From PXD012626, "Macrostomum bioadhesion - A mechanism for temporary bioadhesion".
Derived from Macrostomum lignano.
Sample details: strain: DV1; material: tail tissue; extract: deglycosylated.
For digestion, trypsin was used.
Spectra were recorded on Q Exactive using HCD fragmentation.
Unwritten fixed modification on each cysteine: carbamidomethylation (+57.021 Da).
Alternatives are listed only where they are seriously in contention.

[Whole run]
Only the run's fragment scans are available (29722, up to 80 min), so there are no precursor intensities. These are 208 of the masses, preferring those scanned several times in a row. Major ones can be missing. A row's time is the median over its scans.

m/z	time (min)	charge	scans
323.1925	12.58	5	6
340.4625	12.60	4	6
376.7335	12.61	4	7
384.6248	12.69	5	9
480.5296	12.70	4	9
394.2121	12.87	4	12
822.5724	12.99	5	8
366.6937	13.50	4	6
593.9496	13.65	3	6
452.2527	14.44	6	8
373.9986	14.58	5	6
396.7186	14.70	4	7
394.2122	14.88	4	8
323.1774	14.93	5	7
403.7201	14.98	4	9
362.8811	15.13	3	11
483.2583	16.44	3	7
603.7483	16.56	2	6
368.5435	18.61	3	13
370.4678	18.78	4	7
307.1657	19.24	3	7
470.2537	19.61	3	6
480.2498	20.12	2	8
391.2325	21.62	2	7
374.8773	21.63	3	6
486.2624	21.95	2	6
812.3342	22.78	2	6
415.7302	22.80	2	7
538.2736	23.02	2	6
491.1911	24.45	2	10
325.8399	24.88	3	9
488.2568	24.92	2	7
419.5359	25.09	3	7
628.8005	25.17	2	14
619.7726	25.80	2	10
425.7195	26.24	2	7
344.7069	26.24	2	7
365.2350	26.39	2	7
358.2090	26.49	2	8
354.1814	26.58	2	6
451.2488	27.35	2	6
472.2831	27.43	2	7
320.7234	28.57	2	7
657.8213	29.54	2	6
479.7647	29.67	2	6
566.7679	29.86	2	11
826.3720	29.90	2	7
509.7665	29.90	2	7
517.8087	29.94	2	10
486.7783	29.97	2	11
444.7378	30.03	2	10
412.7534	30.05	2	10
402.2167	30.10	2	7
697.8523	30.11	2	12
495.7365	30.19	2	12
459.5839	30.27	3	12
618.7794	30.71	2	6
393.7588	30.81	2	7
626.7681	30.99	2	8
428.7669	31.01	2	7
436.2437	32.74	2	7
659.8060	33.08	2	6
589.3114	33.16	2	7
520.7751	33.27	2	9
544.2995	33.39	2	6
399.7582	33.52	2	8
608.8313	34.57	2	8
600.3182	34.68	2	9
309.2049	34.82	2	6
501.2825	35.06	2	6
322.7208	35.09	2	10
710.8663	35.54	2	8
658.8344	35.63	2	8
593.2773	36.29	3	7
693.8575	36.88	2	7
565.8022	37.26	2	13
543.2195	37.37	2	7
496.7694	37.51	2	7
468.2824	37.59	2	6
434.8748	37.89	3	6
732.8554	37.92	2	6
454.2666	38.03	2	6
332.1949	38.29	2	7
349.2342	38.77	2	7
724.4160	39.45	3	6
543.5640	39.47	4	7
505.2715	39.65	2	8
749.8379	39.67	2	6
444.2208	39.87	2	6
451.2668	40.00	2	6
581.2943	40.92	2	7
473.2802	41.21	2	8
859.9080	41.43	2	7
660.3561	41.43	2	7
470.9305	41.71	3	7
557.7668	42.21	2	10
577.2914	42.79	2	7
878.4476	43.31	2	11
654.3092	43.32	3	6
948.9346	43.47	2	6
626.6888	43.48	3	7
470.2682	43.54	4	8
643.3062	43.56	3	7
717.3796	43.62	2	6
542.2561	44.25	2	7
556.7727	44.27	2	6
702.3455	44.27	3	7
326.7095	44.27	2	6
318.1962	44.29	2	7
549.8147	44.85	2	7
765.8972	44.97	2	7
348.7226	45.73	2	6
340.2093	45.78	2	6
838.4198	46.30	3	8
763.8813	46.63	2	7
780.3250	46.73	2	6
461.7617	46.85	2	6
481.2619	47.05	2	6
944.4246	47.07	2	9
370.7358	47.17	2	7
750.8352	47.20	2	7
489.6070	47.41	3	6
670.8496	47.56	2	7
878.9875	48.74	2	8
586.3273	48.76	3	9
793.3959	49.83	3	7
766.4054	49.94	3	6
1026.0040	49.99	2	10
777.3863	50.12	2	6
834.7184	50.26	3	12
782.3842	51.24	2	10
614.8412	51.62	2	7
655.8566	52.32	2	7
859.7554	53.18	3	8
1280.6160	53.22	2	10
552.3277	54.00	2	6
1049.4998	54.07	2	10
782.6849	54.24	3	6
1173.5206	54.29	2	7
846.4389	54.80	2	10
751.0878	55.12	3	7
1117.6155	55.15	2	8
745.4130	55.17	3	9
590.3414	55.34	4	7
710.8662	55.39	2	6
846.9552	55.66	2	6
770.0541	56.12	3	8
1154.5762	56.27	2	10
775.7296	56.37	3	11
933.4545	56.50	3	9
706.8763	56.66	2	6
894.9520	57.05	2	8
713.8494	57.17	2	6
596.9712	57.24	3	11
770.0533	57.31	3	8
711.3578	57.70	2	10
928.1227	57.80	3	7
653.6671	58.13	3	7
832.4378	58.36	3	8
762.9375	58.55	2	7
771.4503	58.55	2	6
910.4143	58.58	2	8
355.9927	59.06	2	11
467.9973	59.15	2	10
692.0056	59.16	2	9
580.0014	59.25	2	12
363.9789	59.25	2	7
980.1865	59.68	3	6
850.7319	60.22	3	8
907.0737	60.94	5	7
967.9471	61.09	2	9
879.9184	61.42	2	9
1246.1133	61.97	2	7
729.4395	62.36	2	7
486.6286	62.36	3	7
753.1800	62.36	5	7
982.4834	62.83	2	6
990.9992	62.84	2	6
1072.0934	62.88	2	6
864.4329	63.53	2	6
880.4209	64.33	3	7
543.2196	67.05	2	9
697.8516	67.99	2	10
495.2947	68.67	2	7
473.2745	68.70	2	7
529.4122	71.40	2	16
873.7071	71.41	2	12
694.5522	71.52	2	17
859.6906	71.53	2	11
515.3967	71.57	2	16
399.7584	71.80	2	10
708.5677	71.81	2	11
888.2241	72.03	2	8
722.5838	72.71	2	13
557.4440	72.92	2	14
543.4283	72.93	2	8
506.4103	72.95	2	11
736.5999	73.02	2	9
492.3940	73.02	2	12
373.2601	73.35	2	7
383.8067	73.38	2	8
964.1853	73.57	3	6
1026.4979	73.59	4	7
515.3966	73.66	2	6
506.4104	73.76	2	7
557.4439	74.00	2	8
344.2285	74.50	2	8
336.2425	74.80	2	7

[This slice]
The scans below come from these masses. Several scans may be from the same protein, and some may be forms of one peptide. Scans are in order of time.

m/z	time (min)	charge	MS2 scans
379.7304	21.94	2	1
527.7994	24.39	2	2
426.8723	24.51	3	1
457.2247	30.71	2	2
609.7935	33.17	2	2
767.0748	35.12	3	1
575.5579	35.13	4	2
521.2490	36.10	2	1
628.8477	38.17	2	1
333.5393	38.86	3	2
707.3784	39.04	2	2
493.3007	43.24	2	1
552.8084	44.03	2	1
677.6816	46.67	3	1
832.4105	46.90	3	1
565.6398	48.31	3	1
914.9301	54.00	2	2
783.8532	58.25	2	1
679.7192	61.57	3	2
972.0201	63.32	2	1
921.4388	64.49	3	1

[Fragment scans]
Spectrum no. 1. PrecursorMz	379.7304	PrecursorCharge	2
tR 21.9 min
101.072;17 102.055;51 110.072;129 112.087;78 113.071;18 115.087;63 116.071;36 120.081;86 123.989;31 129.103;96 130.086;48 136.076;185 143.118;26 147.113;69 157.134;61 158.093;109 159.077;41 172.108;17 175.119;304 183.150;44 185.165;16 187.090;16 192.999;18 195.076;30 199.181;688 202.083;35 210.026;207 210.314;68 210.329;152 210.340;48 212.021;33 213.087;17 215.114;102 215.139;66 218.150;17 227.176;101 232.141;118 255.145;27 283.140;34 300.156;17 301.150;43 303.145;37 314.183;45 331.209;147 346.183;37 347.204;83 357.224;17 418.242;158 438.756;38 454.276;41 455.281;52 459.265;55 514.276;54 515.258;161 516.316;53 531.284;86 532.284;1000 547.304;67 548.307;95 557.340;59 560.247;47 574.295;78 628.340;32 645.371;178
Potential peptides:
#1 LINSVGR (confidence 0.95)
From: Uncharacterized protein (BOX15_Mlig007013g1, A0A267GFN8)
Annotation: R-NH3 immonium = 112.09, y1-NH3+ = 158.09, y1+ = 175.12, a2+ = 199.18, internal NS = 202.08, y2-NH3+ = 215.11, b2+ = 227.18, y2+ = 232.14, internal NSV-H2O = 283.14, internal NSV = 301.15, y3-NH3+ = 314.18, y3+ = 331.21, y4+ = 418.24, y5-H2O+ = 514.28, y5-NH3+ = 515.26, y5+ = 532.28, y6-NH3+ = 628.34, y6+ = 645.37

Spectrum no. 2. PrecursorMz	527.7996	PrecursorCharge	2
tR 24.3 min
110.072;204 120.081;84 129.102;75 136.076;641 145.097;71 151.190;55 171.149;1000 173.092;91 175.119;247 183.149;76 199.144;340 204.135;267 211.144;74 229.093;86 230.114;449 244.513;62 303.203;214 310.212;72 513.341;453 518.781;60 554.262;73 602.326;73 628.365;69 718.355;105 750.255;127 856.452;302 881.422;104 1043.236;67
Potential peptides:
#1 VVNNDPIVGK (confidence 0.99)
From: Uncharacterized protein (BOX15_Mlig007013g1, A0A267GFN8)
Annotation: y1-H2O+ = 129.10, a2+ = 171.15, internal PI-CO = 183.15, b2+ = 199.14, y2+ = 204.14, internal PI = 211.14, internal NN = 229.09, y3+ = 303.20, internal PIV = 310.21, y5+ = 513.34, y6+ = 628.37, y8+ = 856.45

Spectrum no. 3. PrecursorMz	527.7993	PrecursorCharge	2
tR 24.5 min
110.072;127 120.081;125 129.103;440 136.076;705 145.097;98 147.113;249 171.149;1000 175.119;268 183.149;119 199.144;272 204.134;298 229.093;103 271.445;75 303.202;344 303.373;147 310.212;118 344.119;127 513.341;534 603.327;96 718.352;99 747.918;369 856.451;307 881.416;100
The same precursor as scan 2 and at about the same time. Shared peaks include that scan's b2+, y2+, y3+, y5+ and y8+.
Potential peptides:
#1 VVNNDPIVGK (confidence 0.99)
From: Uncharacterized protein (BOX15_Mlig007013g1, A0A267GFN8)
Annotation: y1-H2O+ = 129.10, y1+ = 147.11, a2+ = 171.15, b2+ = 199.14, y2+ = 204.13, internal NN = 229.09, y3+ = 303.20, internal PIV = 310.21, internal NND = 344.12, y5+ = 513.34, y8+ = 856.45

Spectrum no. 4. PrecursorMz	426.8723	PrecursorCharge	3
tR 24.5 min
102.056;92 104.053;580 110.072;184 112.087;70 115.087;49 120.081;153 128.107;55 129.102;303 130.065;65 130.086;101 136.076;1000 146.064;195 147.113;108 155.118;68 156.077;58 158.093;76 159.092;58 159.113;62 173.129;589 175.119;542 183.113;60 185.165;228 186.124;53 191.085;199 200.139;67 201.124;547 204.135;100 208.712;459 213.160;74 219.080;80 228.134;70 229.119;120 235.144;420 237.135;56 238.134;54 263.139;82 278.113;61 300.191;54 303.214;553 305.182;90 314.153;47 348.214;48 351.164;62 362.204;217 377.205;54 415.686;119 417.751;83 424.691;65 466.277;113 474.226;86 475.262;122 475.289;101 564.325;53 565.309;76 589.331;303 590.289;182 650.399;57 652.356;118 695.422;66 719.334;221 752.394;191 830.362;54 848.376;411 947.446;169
Potential peptides:
#1 MSLVEEDGDKR (confidence 0.99)
From: Uncharacterized protein (BOX15_Mlig007013g1, A0A267GFN8)
Annotation: E immonium = 102.06, M immonium = 104.05, R-NH3 immonium = 112.09, y1-NH3+ = 158.09, y1+ = 175.12, a2+ = 191.09, b2+ = 219.08, y4++ = 238.13, internal SLV = 300.19, y2+ = 303.21, b3-H2O+ = 314.15, y6-H2O++ = 351.16, y7-H2O++ = 415.69, y7++ = 424.69, y8++ = 474.23, y4+ = 475.26, y5+ = 590.29, y6+ = 719.33, y7-H2O+ = 830.36, y7+ = 848.38, y8+ = 947.45

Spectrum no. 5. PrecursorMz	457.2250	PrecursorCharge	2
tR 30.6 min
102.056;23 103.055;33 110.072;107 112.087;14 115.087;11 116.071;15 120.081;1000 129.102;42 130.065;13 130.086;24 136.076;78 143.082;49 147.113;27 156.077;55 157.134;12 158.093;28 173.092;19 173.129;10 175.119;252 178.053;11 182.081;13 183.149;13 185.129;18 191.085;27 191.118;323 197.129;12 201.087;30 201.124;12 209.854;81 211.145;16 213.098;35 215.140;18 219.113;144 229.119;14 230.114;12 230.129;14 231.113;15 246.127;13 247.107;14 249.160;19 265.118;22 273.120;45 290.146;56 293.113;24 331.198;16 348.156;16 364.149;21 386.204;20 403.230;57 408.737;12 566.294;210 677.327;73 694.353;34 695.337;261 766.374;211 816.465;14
Potential peptides:
#1 FAEYIDR (confidence 0.99)
From: Uncharacterized protein (BOX15_Mlig007013g1, A0A267GFN8)
Annotation: E immonium = 102.06, R-NH3 immonium = 112.09, F immonium = 120.08, Y immonium = 136.08, y1-NH3+ = 158.09, internal AE-CO = 173.09, y1+ = 175.12, a2+ = 191.12, internal AE = 201.09, internal ID-CO = 201.12, b2+ = 219.11, internal ID = 229.12, internal EY-CO = 265.12, y2-NH3+ = 273.12, y2+ = 290.15, internal EY = 293.11, b3+ = 348.16, internal AEY = 364.15, y3-NH3+ = 386.20, y3+ = 403.23, y4+ = 566.29, y5-H2O+ = 677.33, y5+ = 695.34, y6+ = 766.37

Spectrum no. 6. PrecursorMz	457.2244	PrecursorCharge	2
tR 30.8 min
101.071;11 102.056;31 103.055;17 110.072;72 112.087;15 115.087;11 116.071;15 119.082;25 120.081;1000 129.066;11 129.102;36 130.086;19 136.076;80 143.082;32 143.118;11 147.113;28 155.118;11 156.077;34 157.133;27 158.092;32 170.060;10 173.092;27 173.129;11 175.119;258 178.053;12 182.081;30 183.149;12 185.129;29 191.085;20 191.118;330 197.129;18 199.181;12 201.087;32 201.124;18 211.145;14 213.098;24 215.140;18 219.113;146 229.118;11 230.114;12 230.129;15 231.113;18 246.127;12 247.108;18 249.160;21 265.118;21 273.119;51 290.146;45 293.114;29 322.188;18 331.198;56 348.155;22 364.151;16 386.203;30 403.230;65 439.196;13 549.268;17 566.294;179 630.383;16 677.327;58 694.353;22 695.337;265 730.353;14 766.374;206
Same precursor as scan 5 and at about the same time. Shared peaks include that scan's b2+, b3+, y1+, y2+, y3+, y4+, y5+ and y6+.
Potential peptides:
#1 FAEYIDR (confidence 0.99)
From: Uncharacterized protein (BOX15_Mlig007013g1, A0A267GFN8)
Annotation: E immonium = 102.06, R-NH3 immonium = 112.09, F immonium = 120.08, Y immonium = 136.08, y1-NH3+ = 158.09, internal AE-CO = 173.09, y1+ = 175.12, a2+ = 191.12, internal AE = 201.09, internal ID-CO = 201.12, b2+ = 219.11, internal ID = 229.12, internal EY-CO = 265.12, y2-NH3+ = 273.12, y2+ = 290.15, internal EY = 293.11, b3+ = 348.16, internal AEY = 364.15, y3-NH3+ = 386.20, y3+ = 403.23, y4-NH3+ = 549.27, y4+ = 566.29, y5-H2O+ = 677.33, y5+ = 695.34, y6+ = 766.37

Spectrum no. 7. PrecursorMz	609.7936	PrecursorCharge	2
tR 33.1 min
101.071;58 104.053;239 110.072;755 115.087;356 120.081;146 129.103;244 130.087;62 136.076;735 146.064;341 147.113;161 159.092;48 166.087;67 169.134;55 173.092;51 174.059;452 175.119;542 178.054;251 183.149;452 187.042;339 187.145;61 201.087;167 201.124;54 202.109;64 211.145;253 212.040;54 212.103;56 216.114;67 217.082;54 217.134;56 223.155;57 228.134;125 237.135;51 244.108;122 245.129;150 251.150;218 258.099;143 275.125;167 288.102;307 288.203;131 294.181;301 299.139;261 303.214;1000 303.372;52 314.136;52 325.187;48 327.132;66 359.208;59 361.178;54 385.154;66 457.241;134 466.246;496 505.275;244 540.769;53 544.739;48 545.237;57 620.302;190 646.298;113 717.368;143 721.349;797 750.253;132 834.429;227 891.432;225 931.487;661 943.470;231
Potential peptides:
#1 [+42.0106]-MNPLTDSDKR (confidence 0.99)
From: Uncharacterized protein (BOX15_Mlig007013g1, A0A267GFN8)
Annotation: M immonium = 104.05, a1+ = 146.06, b1+ = 174.06, y1+ = 175.12, internal PL-CO = 183.15, internal PL = 211.15, internal NP = 212.10, internal TD = 217.08, b2+ = 288.10, y2+ = 303.21, internal NPL = 325.19, y6++ = 361.18, b3+ = 385.15, y8-H2O++ = 457.24, y8++ = 466.25, y4+ = 505.28, y5+ = 620.30, y6+ = 721.35, y7+ = 834.43, y8+ = 931.49

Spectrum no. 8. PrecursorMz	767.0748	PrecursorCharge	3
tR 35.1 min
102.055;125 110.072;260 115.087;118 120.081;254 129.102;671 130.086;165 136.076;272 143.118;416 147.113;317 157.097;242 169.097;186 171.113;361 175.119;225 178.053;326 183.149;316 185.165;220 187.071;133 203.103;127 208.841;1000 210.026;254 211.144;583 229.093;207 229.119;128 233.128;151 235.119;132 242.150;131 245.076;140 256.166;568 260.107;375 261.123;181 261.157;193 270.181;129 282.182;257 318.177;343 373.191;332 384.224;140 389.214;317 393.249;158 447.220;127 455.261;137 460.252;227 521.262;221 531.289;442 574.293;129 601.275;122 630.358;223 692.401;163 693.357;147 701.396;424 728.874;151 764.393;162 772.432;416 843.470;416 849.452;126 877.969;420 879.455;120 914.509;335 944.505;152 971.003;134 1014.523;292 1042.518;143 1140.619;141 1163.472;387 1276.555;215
Potential peptides:
#1 LPAPHEKPLSDEAAAAAVAAAGNK (confidence 0.99)
From: Uncharacterized protein (BOX15_Mlig007013g1, A0A267GFN8)
Annotation: E immonium = 102.06, H immonium = 110.07, y1-H2O+ = 129.10, y1-NH3+ = 130.09, y1+ = 147.11, a2+ = 183.15, b2+ = 211.14, internal AAV = 242.15, y2+ = 261.16, b3+ = 282.18, y3+ = 318.18, y4+ = 389.21, y5+ = 460.25, y6+ = 531.29, y7+ = 630.36, b13++ = 693.36, y8+ = 701.40, b14++ = 728.87, b15++ = 764.39, y9+ = 772.43, y10+ = 843.47, y11+ = 914.51

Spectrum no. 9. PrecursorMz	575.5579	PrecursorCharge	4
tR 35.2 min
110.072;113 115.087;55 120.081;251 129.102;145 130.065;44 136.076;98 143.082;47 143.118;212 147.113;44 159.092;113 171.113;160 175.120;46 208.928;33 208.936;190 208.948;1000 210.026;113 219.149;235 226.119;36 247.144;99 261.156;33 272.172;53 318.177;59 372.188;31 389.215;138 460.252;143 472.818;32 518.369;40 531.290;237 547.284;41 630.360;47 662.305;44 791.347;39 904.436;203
Same neutral mass as scan 8, in a different charge state and at about the same time. Recurring here: scan 8's y1+, y2+, y3+, y4+, y5+, y6+ and y7+.
Potential peptides:
#1 LPAPHEKPLSDEAAAAAVAAAGNK (confidence 0.90)
From: Uncharacterized protein (BOX15_Mlig007013g1, A0A267GFN8)
Annotation: H immonium = 110.07, y1-H2O+ = 129.10, y1+ = 147.11, y2+ = 261.16, y3+ = 318.18, y4-NH3+ = 372.19, y4+ = 389.22, y5+ = 460.25, y6+ = 531.29, y23++++ = 547.28, y7+ = 630.36

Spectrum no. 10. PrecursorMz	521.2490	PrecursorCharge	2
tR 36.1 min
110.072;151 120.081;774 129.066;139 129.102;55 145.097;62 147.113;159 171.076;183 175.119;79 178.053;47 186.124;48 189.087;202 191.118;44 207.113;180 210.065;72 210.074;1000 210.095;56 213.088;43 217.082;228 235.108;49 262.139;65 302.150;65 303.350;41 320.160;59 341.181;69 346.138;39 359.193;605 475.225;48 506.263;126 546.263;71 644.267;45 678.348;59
Potential peptides:
#1 TDFTAFPDK (confidence 0.99)
From: Uncharacterized protein (BOX15_Mlig007013g1, A0A267GFN8)
Annotation: F immonium = 120.08, y1-H2O+ = 129.10, y1+ = 147.11, a2+ = 189.09, internal PD = 213.09, b2+ = 217.08, y2+ = 262.14, internal FTA-H2O = 302.15, internal FTA = 320.16, y3-H2O+ = 341.18, b3-H2O+ = 346.14, y3+ = 359.19, y4+ = 506.26, y6+ = 678.35

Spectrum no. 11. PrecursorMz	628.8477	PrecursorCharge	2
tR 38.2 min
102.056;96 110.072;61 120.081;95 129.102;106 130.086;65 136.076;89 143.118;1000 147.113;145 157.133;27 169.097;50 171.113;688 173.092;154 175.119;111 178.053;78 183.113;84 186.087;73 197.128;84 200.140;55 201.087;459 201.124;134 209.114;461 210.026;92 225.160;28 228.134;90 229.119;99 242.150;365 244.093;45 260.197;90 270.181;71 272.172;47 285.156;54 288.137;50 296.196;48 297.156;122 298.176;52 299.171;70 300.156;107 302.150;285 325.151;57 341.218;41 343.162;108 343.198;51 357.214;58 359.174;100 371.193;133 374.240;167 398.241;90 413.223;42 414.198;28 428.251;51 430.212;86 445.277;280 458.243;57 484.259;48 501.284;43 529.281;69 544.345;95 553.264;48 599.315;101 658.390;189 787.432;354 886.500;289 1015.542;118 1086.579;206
Potential peptides:
#1 GIAEVENVANIK (confidence 0.99)
From: Uncharacterized protein (BOX15_Mlig007013g1, A0A267GFN8)
Annotation: E immonium = 102.06, y1-H2O+ = 129.10, y1-NH3+ = 130.09, a2+ = 143.12, y1+ = 147.11, b2+ = 171.11, internal AE-CO = 173.09, internal AN = 186.09, internal NI-CO = 200.14, internal AE = 201.09, internal EV-CO = 201.12, internal NI = 228.13, internal EV = 229.12, b3+ = 242.15, internal EN = 244.09, y2+ = 260.20, internal NVA = 285.16, internal ANI = 299.17, internal AEV = 300.16, internal VEN-H2O = 325.15, internal VEN = 343.16, a4+ = 343.20, y3-NH3+ = 357.21, b4+ = 371.19, y3+ = 374.24, internal VANI = 398.24, internal ENVA = 414.20, y4-NH3+ = 428.25, y4+ = 445.28, y5+ = 544.35, y6+ = 658.39, y7+ = 787.43, y8+ = 886.50, y9+ = 1015.54, y10+ = 1086.58

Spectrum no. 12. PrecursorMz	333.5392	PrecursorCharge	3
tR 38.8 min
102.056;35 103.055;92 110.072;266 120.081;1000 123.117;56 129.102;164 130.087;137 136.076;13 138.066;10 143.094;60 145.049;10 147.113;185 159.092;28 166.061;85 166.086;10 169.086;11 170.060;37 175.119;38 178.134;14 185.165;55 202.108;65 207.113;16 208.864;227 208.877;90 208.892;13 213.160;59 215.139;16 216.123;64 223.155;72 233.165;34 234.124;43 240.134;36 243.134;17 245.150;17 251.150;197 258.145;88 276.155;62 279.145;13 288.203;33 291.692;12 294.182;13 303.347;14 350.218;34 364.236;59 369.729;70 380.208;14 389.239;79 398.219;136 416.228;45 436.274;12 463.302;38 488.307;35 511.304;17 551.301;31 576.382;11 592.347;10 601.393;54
Potential peptides:
#1 FIHLVLEK (confidence 0.99)
From: Uncharacterized protein (BOX15_Mlig007013g1, A0A267GFN8)
Annotation: E immonium = 102.06, H immonium = 110.07, F immonium = 120.08, y1-H2O+ = 129.10, y1-NH3+ = 130.09, y1+ = 147.11, internal LV-CO = 185.17, internal LV = 213.16, internal LE-CO = 215.14, internal IH-CO = 223.16, a2+ = 233.17, internal LE = 243.13, internal IH = 251.15, y2-H2O+ = 258.15, y2+ = 276.16, internal HLV = 350.22, internal IHL = 364.24, y6++ = 369.73, b3-H2O+ = 380.21, y3+ = 389.24, b3+ = 398.22, internal IHLV = 463.30, y4+ = 488.31, b4+ = 511.30, y5+ = 601.39

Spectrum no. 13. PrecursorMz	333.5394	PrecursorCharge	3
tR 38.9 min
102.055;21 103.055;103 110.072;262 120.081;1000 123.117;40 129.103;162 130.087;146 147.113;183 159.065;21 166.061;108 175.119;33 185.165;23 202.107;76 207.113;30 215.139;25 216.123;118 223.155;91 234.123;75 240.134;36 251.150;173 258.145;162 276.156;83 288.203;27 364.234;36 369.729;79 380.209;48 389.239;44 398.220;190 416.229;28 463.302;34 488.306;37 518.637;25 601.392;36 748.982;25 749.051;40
Same precursor as scan 12 and at about the same time. The peaks in common include scan 12's b3+, y1+, y2+, y3+, y4+, y5+ and y6++.
Potential peptides:
#1 FIHLVLEK (confidence 0.99)
From: Uncharacterized protein (BOX15_Mlig007013g1, A0A267GFN8)
Annotation: E immonium = 102.06, H immonium = 110.07, F immonium = 120.08, y1-H2O+ = 129.10, y1-NH3+ = 130.09, y1+ = 147.11, internal IH-CO = 223.16, internal IH = 251.15, y2-H2O+ = 258.15, y2+ = 276.16, internal IHL = 364.23, y6++ = 369.73, b3-H2O+ = 380.21, y3+ = 389.24, b3+ = 398.22, internal IHLV = 463.30, y4+ = 488.31, y5+ = 601.39

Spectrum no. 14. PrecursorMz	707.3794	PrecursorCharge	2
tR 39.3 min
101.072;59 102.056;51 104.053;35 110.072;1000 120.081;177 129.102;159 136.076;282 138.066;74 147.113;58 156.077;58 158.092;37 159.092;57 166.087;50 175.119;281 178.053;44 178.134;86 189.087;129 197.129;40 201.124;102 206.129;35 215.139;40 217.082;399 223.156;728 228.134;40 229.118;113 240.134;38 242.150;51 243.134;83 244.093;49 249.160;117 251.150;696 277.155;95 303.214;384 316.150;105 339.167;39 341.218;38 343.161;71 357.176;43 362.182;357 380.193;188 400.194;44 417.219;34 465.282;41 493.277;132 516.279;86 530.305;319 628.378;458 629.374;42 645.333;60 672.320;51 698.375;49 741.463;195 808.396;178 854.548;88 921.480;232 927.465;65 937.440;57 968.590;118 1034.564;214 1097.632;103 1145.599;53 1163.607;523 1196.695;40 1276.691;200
Potential peptides:
#1 HLEIIYDINQR (confidence 0.99)
From: Uncharacterized protein (BOX15_Mlig007013g1, A0A267GFN8)
Annotation: Q immonium = 101.07, E immonium = 102.06, H immonium = 110.07, Y immonium = 136.08, y1-NH3+ = 158.09, y1+ = 175.12, internal DI-CO = 201.12, internal LE-CO = 215.14, a2+ = 223.16, internal IN = 228.13, internal DI = 229.12, internal LE = 243.13, internal IY-CO = 249.16, b2+ = 251.15, internal IY = 277.16, internal DIN = 343.16, b3-H2O+ = 362.18, b3+ = 380.19, y3-NH3+ = 400.19, y3+ = 417.22, a4+ = 465.28, b4+ = 493.28, y4+ = 530.31, y5+ = 645.33, precursor-H2O++ = 698.38, y6+ = 808.40, y7+ = 921.48, y8+ = 1034.56, y9-H2O+ = 1145.60, y9+ = 1163.61, y10+ = 1276.69

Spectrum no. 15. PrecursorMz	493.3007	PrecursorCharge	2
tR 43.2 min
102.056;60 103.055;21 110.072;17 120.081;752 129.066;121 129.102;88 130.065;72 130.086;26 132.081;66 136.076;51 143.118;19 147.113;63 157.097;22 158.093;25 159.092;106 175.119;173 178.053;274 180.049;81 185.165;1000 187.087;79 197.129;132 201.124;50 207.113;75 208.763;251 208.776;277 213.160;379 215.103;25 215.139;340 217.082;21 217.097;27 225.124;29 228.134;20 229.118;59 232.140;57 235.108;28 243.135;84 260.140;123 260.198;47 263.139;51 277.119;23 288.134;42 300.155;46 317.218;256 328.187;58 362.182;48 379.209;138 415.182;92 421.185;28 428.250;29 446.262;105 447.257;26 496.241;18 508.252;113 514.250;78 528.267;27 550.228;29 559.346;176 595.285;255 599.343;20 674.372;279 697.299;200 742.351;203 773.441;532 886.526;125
Potential peptides:
#1 VLVDIEGLK (confidence 0.99)
From: Uncharacterized protein (BOX15_Mlig007013g1, A0A267GFN8)
Annotation: E immonium = 102.06, y1-H2O+ = 129.10, y1-NH3+ = 130.09, y1+ = 147.11, a2+ = 185.17, b2+ = 213.16, y2+ = 260.20, internal IEG = 300.16, y3+ = 317.22, internal LVD = 328.19, internal DIEG = 415.18, y4-H2O+ = 428.25, y4+ = 446.26, y5+ = 559.35, y6+ = 674.37, y7+ = 773.44, y8+ = 886.53

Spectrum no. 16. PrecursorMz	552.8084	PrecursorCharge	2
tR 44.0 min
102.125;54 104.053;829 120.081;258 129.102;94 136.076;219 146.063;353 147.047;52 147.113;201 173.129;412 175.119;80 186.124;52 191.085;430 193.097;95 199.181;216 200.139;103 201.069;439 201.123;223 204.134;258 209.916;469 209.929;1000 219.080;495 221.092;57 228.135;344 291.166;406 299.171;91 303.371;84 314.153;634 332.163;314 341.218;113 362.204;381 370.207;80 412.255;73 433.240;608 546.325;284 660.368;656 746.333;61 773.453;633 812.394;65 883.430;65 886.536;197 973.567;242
Potential peptides:
#1 MSLLNIAASGK (confidence 0.99)
From: Uncharacterized protein (BOX15_Mlig007013g1, A0A267GFN8)
Annotation: M immonium = 104.05, y1-H2O+ = 129.10, y1+ = 147.11, internal SL-CO = 173.13, y2-H2O+ = 186.12, a2+ = 191.09, internal LN-CO = 200.14, b2-H2O+ = 201.07, internal SL = 201.12, y2+ = 204.13, b2+ = 219.08, internal LN = 228.14, y3+ = 291.17, internal NIA = 299.17, b3-H2O+ = 314.15, b3+ = 332.16, internal LLN = 341.22, y4+ = 362.20, internal NIAA = 370.21, internal LNIA = 412.26, y5+ = 433.24, y6+ = 546.33, y7+ = 660.37, y8+ = 773.45, y9+ = 886.54, y10+ = 973.57

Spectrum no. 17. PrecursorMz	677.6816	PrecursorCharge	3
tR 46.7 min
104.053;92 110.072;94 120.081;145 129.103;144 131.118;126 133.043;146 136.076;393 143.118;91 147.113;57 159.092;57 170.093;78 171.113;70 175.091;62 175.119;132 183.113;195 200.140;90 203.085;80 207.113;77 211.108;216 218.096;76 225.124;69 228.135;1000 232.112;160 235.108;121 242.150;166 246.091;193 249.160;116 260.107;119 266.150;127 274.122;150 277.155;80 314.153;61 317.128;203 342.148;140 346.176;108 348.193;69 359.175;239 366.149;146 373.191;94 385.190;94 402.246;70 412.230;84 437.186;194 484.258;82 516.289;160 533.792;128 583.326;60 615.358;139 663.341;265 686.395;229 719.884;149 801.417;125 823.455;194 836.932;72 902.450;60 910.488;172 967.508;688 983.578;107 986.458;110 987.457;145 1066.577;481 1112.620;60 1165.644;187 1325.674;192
Potential peptides:
#1 INMAYLCVVGSHAVNGVAR (confidence 0.99)
From: Uncharacterized protein (BOX15_Mlig007013g1, A0A267GFN8)
Annotation: M immonium = 104.05, H immonium = 110.07, C(cam) immonium = 133.04, Y immonium = 136.08, internal AV-CO = 143.12, internal AV = 171.11, internal MA-CO = 175.09, y1+ = 175.12, a2+ = 200.14, internal MA = 203.09, internal AY-CO = 207.11, b2-NH3+ = 211.11, internal NM-CO = 218.10, b2+ = 228.14, internal CV-CO = 232.11, internal AY = 235.11, internal NM = 246.09, internal YL-CO = 249.16, internal CV = 260.11, internal LC = 274.12, internal YL = 277.16, internal NMA = 317.13, b3-NH3+ = 342.15, internal AYL = 348.19, b3+ = 359.18, internal MAY = 366.15, internal LCV = 373.19, y4+ = 402.25, y8++ = 412.23, internal YLC = 437.19, y10++ = 484.26, y5+ = 516.29, y11++ = 533.79, y12++ = 583.33, y6+ = 615.36, y13++ = 663.34, y7+ = 686.40, y14++ = 719.88, y15++ = 801.42, y8+ = 823.46, y16++ = 836.93, y17++ = 902.45, y9+ = 910.49, y10+ = 967.51, y11+ = 1066.58, y12+ = 1165.64, y13+ = 1325.67

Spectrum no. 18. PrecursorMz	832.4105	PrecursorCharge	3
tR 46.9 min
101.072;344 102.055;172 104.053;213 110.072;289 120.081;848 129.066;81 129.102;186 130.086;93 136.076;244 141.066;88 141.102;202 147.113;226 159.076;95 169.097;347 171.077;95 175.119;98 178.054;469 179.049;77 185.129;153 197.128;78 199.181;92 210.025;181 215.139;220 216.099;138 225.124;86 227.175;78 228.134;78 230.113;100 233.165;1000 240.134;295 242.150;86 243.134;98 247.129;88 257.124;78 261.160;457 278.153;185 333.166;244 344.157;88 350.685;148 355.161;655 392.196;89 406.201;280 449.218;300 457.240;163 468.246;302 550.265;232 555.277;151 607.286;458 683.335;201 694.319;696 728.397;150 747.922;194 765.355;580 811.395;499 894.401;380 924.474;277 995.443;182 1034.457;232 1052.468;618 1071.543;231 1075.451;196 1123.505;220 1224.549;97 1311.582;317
Potential peptides:
#1 IFPAADLSQQISTAGTEASGTGNMK (confidence 0.99)
From: Uncharacterized protein (BOX15_Mlig007013g1, A0A267GFN8)
Annotation: Q immonium = 101.07, E immonium = 102.06, M immonium = 104.05, F immonium = 120.08, internal AG = 129.07, y1-H2O+ = 129.10, y1-NH3+ = 130.09, internal GT-H2O = 141.07, internal PA-CO = 141.10, y1+ = 147.11, internal GT = 159.08, internal PA = 169.10, internal SQ = 216.10, internal TAG = 230.11, a2+ = 233.17, internal PAA = 240.13, internal QI = 242.15, internal QQ = 257.12, b2+ = 261.16, y2+ = 278.15, internal SQQ = 344.16, internal PAAD = 355.16, y3+ = 392.20, y4+ = 449.22, internal LSQQ = 457.24, internal PAADL = 468.25, y5+ = 550.27, internal PAADLS = 555.28, y6+ = 607.29, y7+ = 694.32, b7+ = 728.40, y8+ = 765.36, y9+ = 894.40, y10+ = 995.44, y11-H2O+ = 1034.46, y11+ = 1052.47, b10+ = 1071.54, y12+ = 1123.51, y13+ = 1224.55, y14+ = 1311.58

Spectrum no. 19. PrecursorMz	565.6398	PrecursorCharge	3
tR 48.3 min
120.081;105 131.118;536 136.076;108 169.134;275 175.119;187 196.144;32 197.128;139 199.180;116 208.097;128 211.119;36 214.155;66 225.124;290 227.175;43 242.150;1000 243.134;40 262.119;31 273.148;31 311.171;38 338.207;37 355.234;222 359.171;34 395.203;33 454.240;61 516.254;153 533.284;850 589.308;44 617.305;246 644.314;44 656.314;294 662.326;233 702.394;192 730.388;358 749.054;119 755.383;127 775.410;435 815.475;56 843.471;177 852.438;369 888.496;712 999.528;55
Potential peptides:
#1 ARPEYLLPVNFYGR (confidence 0.99)
From: Uncharacterized protein (BOX15_Mlig007013g1, A0A267GFN8)
Annotation: F immonium = 120.08, Y immonium = 136.08, y1+ = 175.12, b2-NH3+ = 211.12, internal PVN = 311.17, y3+ = 395.20, b4+ = 454.24, a5+ = 589.31, b5+ = 617.31, y5+ = 656.31, a6+ = 702.39, b6+ = 730.39, y6+ = 755.38, a7+ = 815.48, b7+ = 843.47, y7+ = 852.44

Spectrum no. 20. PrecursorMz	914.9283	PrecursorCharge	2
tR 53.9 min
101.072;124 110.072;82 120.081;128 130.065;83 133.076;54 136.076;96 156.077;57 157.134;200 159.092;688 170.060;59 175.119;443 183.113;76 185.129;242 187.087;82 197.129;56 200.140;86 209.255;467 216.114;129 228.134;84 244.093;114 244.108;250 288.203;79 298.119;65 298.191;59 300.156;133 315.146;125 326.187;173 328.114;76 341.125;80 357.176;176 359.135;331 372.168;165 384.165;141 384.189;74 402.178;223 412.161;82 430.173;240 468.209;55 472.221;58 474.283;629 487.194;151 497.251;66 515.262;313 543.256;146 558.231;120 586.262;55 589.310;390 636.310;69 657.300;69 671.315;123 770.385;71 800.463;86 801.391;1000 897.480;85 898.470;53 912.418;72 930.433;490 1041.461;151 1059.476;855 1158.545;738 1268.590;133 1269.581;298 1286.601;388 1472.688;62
Potential peptides:
#1 IADGWQVEEPDDWLR (confidence 0.99)
From: Uncharacterized protein (BOX15_Mlig007013g1, A0A267GFN8)
Annotation: Q immonium = 101.07, a2+ = 157.13, W immonium = 159.09, y1+ = 175.12, b2+ = 185.13, internal QV-CO = 200.14, internal GW-CO = 216.11, internal QV = 228.13, internal ADG = 244.09, internal GW = 244.11, y2+ = 288.20, b3+ = 300.16, internal WQ = 315.15, internal PDD = 328.11, b4+ = 357.18, internal DGW = 359.14, internal GWQ = 372.17, internal ADGW = 430.17, y3+ = 474.28, internal DGWQ = 487.19, a5+ = 515.26, b5+ = 543.26, y4+ = 589.31, b6+ = 671.32, b7+ = 770.39, y6+ = 801.39, y7-H2O+ = 912.42, y7+ = 930.43, y8-H2O+ = 1041.46, y8+ = 1059.48, y9+ = 1158.55, y10-H2O+ = 1268.59, y10-NH3+ = 1269.58, y10+ = 1286.60, y11+ = 1472.69

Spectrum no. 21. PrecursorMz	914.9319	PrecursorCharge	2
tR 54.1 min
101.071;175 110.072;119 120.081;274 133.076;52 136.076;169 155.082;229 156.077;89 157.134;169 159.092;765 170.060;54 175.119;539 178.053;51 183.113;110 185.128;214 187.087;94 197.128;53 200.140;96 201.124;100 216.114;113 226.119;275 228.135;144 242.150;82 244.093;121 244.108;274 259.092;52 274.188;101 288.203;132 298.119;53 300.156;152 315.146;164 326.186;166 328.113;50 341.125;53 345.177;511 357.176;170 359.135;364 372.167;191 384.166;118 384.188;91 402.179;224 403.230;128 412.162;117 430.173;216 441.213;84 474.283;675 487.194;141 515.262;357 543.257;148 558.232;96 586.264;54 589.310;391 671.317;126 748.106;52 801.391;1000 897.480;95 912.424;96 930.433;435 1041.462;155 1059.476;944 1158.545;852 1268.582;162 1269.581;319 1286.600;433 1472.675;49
Same precursor as scan 20 and at about the same time. Shared peaks include scan 20's y3+, y4+, y6+, y7+, y8+, y9+, y10+ and y11+.
Potential peptides:
#1 IADGWQVEEPDDWLR (confidence 0.99)
From: Uncharacterized protein (BOX15_Mlig007013g1, A0A267GFN8)
Annotation: Q immonium = 101.07, a2+ = 157.13, W immonium = 159.09, y1+ = 175.12, b2+ = 185.13, internal QV-CO = 200.14, internal GW-CO = 216.11, internal QV = 228.14, internal ADG = 244.09, internal GW = 244.11, internal EE = 259.09, y2+ = 288.20, b3+ = 300.16, internal WQ = 315.15, internal PDD = 328.11, b4+ = 357.18, internal DGW = 359.14, internal GWQ = 372.17, internal ADGW = 430.17, y3+ = 474.28, internal DGWQ = 487.19, a5+ = 515.26, b5+ = 543.26, y4+ = 589.31, b6+ = 671.32, y6+ = 801.39, y7-H2O+ = 912.42, y7+ = 930.43, y8-H2O+ = 1041.46, y8+ = 1059.48, y9+ = 1158.55, y10-H2O+ = 1268.58, y10-NH3+ = 1269.58, y10+ = 1286.60, y11+ = 1472.68

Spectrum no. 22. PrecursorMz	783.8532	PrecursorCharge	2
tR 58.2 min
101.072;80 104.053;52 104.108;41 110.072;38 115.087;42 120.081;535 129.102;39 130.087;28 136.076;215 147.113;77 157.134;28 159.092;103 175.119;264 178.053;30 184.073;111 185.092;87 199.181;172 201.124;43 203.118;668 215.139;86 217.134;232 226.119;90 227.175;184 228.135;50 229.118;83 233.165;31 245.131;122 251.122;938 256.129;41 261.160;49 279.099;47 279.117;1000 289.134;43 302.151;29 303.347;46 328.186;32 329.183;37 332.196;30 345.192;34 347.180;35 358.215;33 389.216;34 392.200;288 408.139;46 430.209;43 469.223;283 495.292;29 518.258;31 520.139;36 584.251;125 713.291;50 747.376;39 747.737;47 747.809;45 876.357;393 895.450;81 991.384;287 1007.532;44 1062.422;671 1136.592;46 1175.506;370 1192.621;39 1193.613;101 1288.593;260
Potential peptides:
#1 FMLLADYEDYMR (confidence 0.99)
From: Uncharacterized protein (BOX15_Mlig007013g1, A0A267GFN8)
Annotation: M immonium = 104.05, F immonium = 120.08, Y immonium = 136.08, y1+ = 175.12, internal LL-CO = 199.18, internal LL = 227.18, internal ML = 245.13, a2+ = 251.12, internal DY = 279.10, b2+ = 279.12, y2-NH3+ = 289.13, internal MLL = 358.22, b3+ = 392.20, internal DYE = 408.14, y3+ = 469.22, y4+ = 584.25, y5+ = 713.29, y6+ = 876.36, y7+ = 991.38, y8+ = 1062.42, y9+ = 1175.51, y10+ = 1288.59

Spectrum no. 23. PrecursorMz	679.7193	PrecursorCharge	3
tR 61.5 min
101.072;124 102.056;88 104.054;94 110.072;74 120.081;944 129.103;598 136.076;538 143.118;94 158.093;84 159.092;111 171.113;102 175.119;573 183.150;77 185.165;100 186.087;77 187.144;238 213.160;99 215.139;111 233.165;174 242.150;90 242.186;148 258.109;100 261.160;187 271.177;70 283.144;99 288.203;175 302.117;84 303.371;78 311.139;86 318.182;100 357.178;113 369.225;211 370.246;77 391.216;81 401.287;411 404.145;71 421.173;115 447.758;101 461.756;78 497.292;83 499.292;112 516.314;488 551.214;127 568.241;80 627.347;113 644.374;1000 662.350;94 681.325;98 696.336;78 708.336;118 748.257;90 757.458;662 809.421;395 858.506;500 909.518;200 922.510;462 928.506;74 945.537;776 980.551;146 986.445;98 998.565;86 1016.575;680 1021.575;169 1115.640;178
Potential peptides:
#1 LKQEYFLVASTLQDIIR (confidence 0.99)
From: Uncharacterized protein (BOX15_Mlig007013g1, A0A267GFN8)
Annotation: Q immonium = 101.07, E immonium = 102.06, F immonium = 120.08, Y immonium = 136.08, internal VA-CO = 143.12, y1-NH3+ = 158.09, internal VA = 171.11, y1+ = 175.12, internal LV-CO = 185.17, internal TL-CO = 187.14, internal LV = 213.16, internal TL = 215.14, internal FL-CO = 233.17, internal LQ = 242.15, b2+ = 242.19, internal QE = 258.11, internal FL = 261.16, y2-NH3+ = 271.18, internal YF-CO = 283.14, y2+ = 288.20, internal YF = 311.14, internal LQD = 357.18, b3+ = 370.25, y3+ = 401.29, internal QEY = 421.17, b7++ = 461.76, b4+ = 499.29, y4+ = 516.31, internal QEYF = 568.24, y5-NH3+ = 627.35, y5+ = 644.37, b5+ = 662.35, y6+ = 757.46, b6+ = 809.42, y7+ = 858.51, b7+ = 922.51, y8-NH3+ = 928.51, y8+ = 945.54, y9-H2O+ = 998.57, y9+ = 1016.58, b8+ = 1021.58, y10+ = 1115.64

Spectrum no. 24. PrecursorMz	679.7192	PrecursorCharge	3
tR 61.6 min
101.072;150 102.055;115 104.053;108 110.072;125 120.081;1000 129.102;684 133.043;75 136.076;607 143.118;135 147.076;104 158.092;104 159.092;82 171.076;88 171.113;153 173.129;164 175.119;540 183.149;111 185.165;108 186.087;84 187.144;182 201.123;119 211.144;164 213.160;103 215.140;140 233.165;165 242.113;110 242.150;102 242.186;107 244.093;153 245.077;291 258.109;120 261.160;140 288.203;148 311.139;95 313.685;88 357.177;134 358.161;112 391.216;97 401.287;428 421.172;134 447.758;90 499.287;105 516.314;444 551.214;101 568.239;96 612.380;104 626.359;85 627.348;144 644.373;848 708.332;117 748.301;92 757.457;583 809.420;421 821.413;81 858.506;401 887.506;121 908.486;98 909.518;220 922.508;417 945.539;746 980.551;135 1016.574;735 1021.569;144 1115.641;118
The same precursor as scan 23 and at about the same time. The peaks in common include that scan's y3+, y4+, y5+, y6+, y7+, y8+, y9+ and y10+.
Potential peptides:
#1 LKQEYFLVASTLQDIIR (confidence 0.99)
From: Uncharacterized protein (BOX15_Mlig007013g1, A0A267GFN8)
Annotation: Q immonium = 101.07, E immonium = 102.06, F immonium = 120.08, Y immonium = 136.08, internal VA-CO = 143.12, y1-NH3+ = 158.09, internal VA = 171.11, y1+ = 175.12, internal LV-CO = 185.17, internal TL-CO = 187.14, internal LV = 213.16, internal TL = 215.14, internal FL-CO = 233.17, internal LQ = 242.15, b2+ = 242.19, internal QD = 244.09, internal QE = 258.11, internal FL = 261.16, y2+ = 288.20, internal YF = 311.14, y5-H2O++ = 313.69, internal LQD = 357.18, y3+ = 401.29, internal QEY = 421.17, b4+ = 499.29, y4+ = 516.31, internal QEYF = 568.24, y5-H2O+ = 626.36, y5-NH3+ = 627.35, y5+ = 644.37, y6+ = 757.46, b6+ = 809.42, y7+ = 858.51, b7+ = 922.51, y8+ = 945.54, y9+ = 1016.57, b8+ = 1021.57, y10+ = 1115.64

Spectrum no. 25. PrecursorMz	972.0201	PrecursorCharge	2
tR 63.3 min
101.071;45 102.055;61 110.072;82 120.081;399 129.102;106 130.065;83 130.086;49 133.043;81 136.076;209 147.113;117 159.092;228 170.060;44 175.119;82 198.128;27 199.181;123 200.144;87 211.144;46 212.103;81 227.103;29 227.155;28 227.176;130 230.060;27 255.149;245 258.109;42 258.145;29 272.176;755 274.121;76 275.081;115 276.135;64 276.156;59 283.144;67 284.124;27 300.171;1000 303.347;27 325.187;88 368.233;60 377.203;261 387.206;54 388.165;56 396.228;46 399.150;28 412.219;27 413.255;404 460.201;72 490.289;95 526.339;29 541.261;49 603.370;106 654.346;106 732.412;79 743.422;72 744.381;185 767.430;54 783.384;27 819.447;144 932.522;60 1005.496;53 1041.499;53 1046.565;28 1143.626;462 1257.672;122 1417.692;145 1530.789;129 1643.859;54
Potential peptides:
#1 WLLLCNPNLSELITEK (confidence 0.99)
From: Uncharacterized protein (BOX15_Mlig007013g1, A0A267GFN8)
Annotation: E immonium = 102.06, y1-H2O+ = 129.10, y1-NH3+ = 130.09, C(cam) immonium = 133.04, y1+ = 147.11, W immonium = 159.09, internal LL-CO = 199.18, internal NP = 212.10, internal LL = 227.18, y2-H2O+ = 258.15, a2+ = 272.18, internal LC = 274.12, internal CN = 275.08, y2+ = 276.16, b2+ = 300.17, internal PNL = 325.19, y3+ = 377.20, internal LLC = 387.21, internal LCN = 388.17, internal PNLS = 412.22, b3+ = 413.26, y4+ = 490.29, b4+ = 526.34, internal PNLSE = 541.26, y5+ = 603.37, internal PNLSEL = 654.35, y6+ = 732.41, b6-NH3+ = 783.38, y7+ = 819.45, y8+ = 932.52, y9+ = 1046.57, y10+ = 1143.63, y11+ = 1257.67, y12+ = 1417.69, y13+ = 1530.79, y14+ = 1643.86

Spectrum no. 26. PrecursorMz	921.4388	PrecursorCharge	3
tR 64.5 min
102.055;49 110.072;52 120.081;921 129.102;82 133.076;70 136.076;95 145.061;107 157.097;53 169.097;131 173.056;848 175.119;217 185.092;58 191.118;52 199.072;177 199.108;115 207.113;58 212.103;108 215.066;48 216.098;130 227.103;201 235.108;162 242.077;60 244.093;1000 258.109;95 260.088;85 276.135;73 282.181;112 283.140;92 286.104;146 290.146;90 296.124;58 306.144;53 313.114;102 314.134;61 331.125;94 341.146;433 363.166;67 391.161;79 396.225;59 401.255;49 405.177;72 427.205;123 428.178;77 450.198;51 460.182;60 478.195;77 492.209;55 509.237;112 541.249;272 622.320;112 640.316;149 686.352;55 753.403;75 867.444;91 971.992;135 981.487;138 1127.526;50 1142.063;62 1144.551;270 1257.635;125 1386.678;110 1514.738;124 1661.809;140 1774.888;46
Potential peptides:
#1 DGAFSPENPALFQEIYNNLVNHDR picked at isotope +2 (confidence 0.90)
#2 DGAFSPEN[+0.9840]PALFQEIYNNLVNHDR picked at isotope +1 (confidence 0.05)
From: Uncharacterized protein (BOX15_Mlig007013g1, A0A267GFN8)
Annotation (first sequence): E immonium = 102.06, H immonium = 110.07, F immonium = 120.08, Y immonium = 136.08, a2+ = 145.06, internal SP-CO = 157.10, internal PA = 169.10, b2+ = 173.06, y1+ = 175.12, internal SP = 185.09, internal PE-CO = 199.11, internal FS-CO = 207.11, internal NP = 212.10, a3+ = 216.10, internal PE = 227.10, internal FS = 235.11, b3+ = 244.09, internal QE = 258.11, internal FQ = 276.14, internal PAL = 282.18, internal NPA = 283.14, y2+ = 290.15, internal SPE-H2O = 296.12, internal AFS = 306.14, internal SPE = 314.13, internal PEN = 341.15, a4+ = 363.17, b4+ = 391.16, internal NPAL = 396.23, internal FQE = 405.18, y3+ = 427.21, internal SPEN = 428.18, a5+ = 450.20, b5-H2O+ = 460.18, b5+ = 478.20, internal PENPA = 509.24, y4+ = 541.25, internal PENPAL = 622.32, y5+ = 640.32, internal PALFQE = 686.35, y6+ = 753.40, y7+ = 867.44, y16++ = 971.99, y8+ = 981.49, y9-NH3+ = 1127.53, y19++ = 1142.06, y9+ = 1144.55, y10+ = 1257.64, y11+ = 1386.68, y12+ = 1514.74, y13+ = 1661.81, y14+ = 1774.89

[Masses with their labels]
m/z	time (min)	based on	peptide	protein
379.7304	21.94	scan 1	LINSVGR	Uncharacterized protein (A0A267GFN8)
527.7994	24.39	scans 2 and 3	VVNNDPIVGK	Uncharacterized protein (A0A267GFN8)
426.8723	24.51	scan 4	MSLVEEDGDKR	Uncharacterized protein (A0A267GFN8)
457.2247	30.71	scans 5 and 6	FAEYIDR	Uncharacterized protein (A0A267GFN8)
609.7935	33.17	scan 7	[+42.0106]-MNPLTDSDKR	Uncharacterized protein (A0A267GFN8)
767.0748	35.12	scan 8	LPAPHEKPLSDEAAAAAVAAAGNK	Uncharacterized protein (A0A267GFN8)
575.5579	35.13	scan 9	LPAPHEKPLSDEAAAAAVAAAGNK	Uncharacterized protein (A0A267GFN8)
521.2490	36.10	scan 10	TDFTAFPDK	Uncharacterized protein (A0A267GFN8)
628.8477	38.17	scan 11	GIAEVENVANIK	Uncharacterized protein (A0A267GFN8)
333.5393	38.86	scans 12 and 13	FIHLVLEK	Uncharacterized protein (A0A267GFN8)
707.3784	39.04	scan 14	HLEIIYDINQR	Uncharacterized protein (A0A267GFN8)
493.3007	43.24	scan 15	VLVDIEGLK	Uncharacterized protein (A0A267GFN8)
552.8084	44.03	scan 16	MSLLNIAASGK	Uncharacterized protein (A0A267GFN8)
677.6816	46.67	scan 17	INMAYLCVVGSHAVNGVAR	Uncharacterized protein (A0A267GFN8)
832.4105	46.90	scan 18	IFPAADLSQQISTAGTEASGTGNMK	Uncharacterized protein (A0A267GFN8)
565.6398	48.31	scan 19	ARPEYLLPVNFYGR	Uncharacterized protein (A0A267GFN8)
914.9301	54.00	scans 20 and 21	IADGWQVEEPDDWLR	Uncharacterized protein (A0A267GFN8)
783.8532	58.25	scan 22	FMLLADYEDYMR	Uncharacterized protein (A0A267GFN8)
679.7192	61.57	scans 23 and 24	LKQEYFLVASTLQDIIR	Uncharacterized protein (A0A267GFN8)
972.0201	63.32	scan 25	WLLLCNPNLSELITEK	Uncharacterized protein (A0A267GFN8)
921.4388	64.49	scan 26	DGAFSPENPALFQEIYNNLVNHDR picked at isotope +2	Uncharacterized protein (A0A267GFN8)

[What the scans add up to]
- Scans 1, 2, 3, 4, 5, 6, 7, 8, 9, 10, 11, 12, 13, 14, 15, 16, 17, 18, 19, 20, 21, 22, 23, 24, 25 and 26: 20 peptides of Uncharacterized protein (BOX15_Mlig007013g1, A0A267GFN8). These scans cover residues 1-10, 18-29, 171-185, 193-206, 295-311, 326-334, 354-362, 401-419, 430-459, 493-508, 547-553, 624-640, 658-682, 749-784, 802-812 and 836-859 of its 863 residues.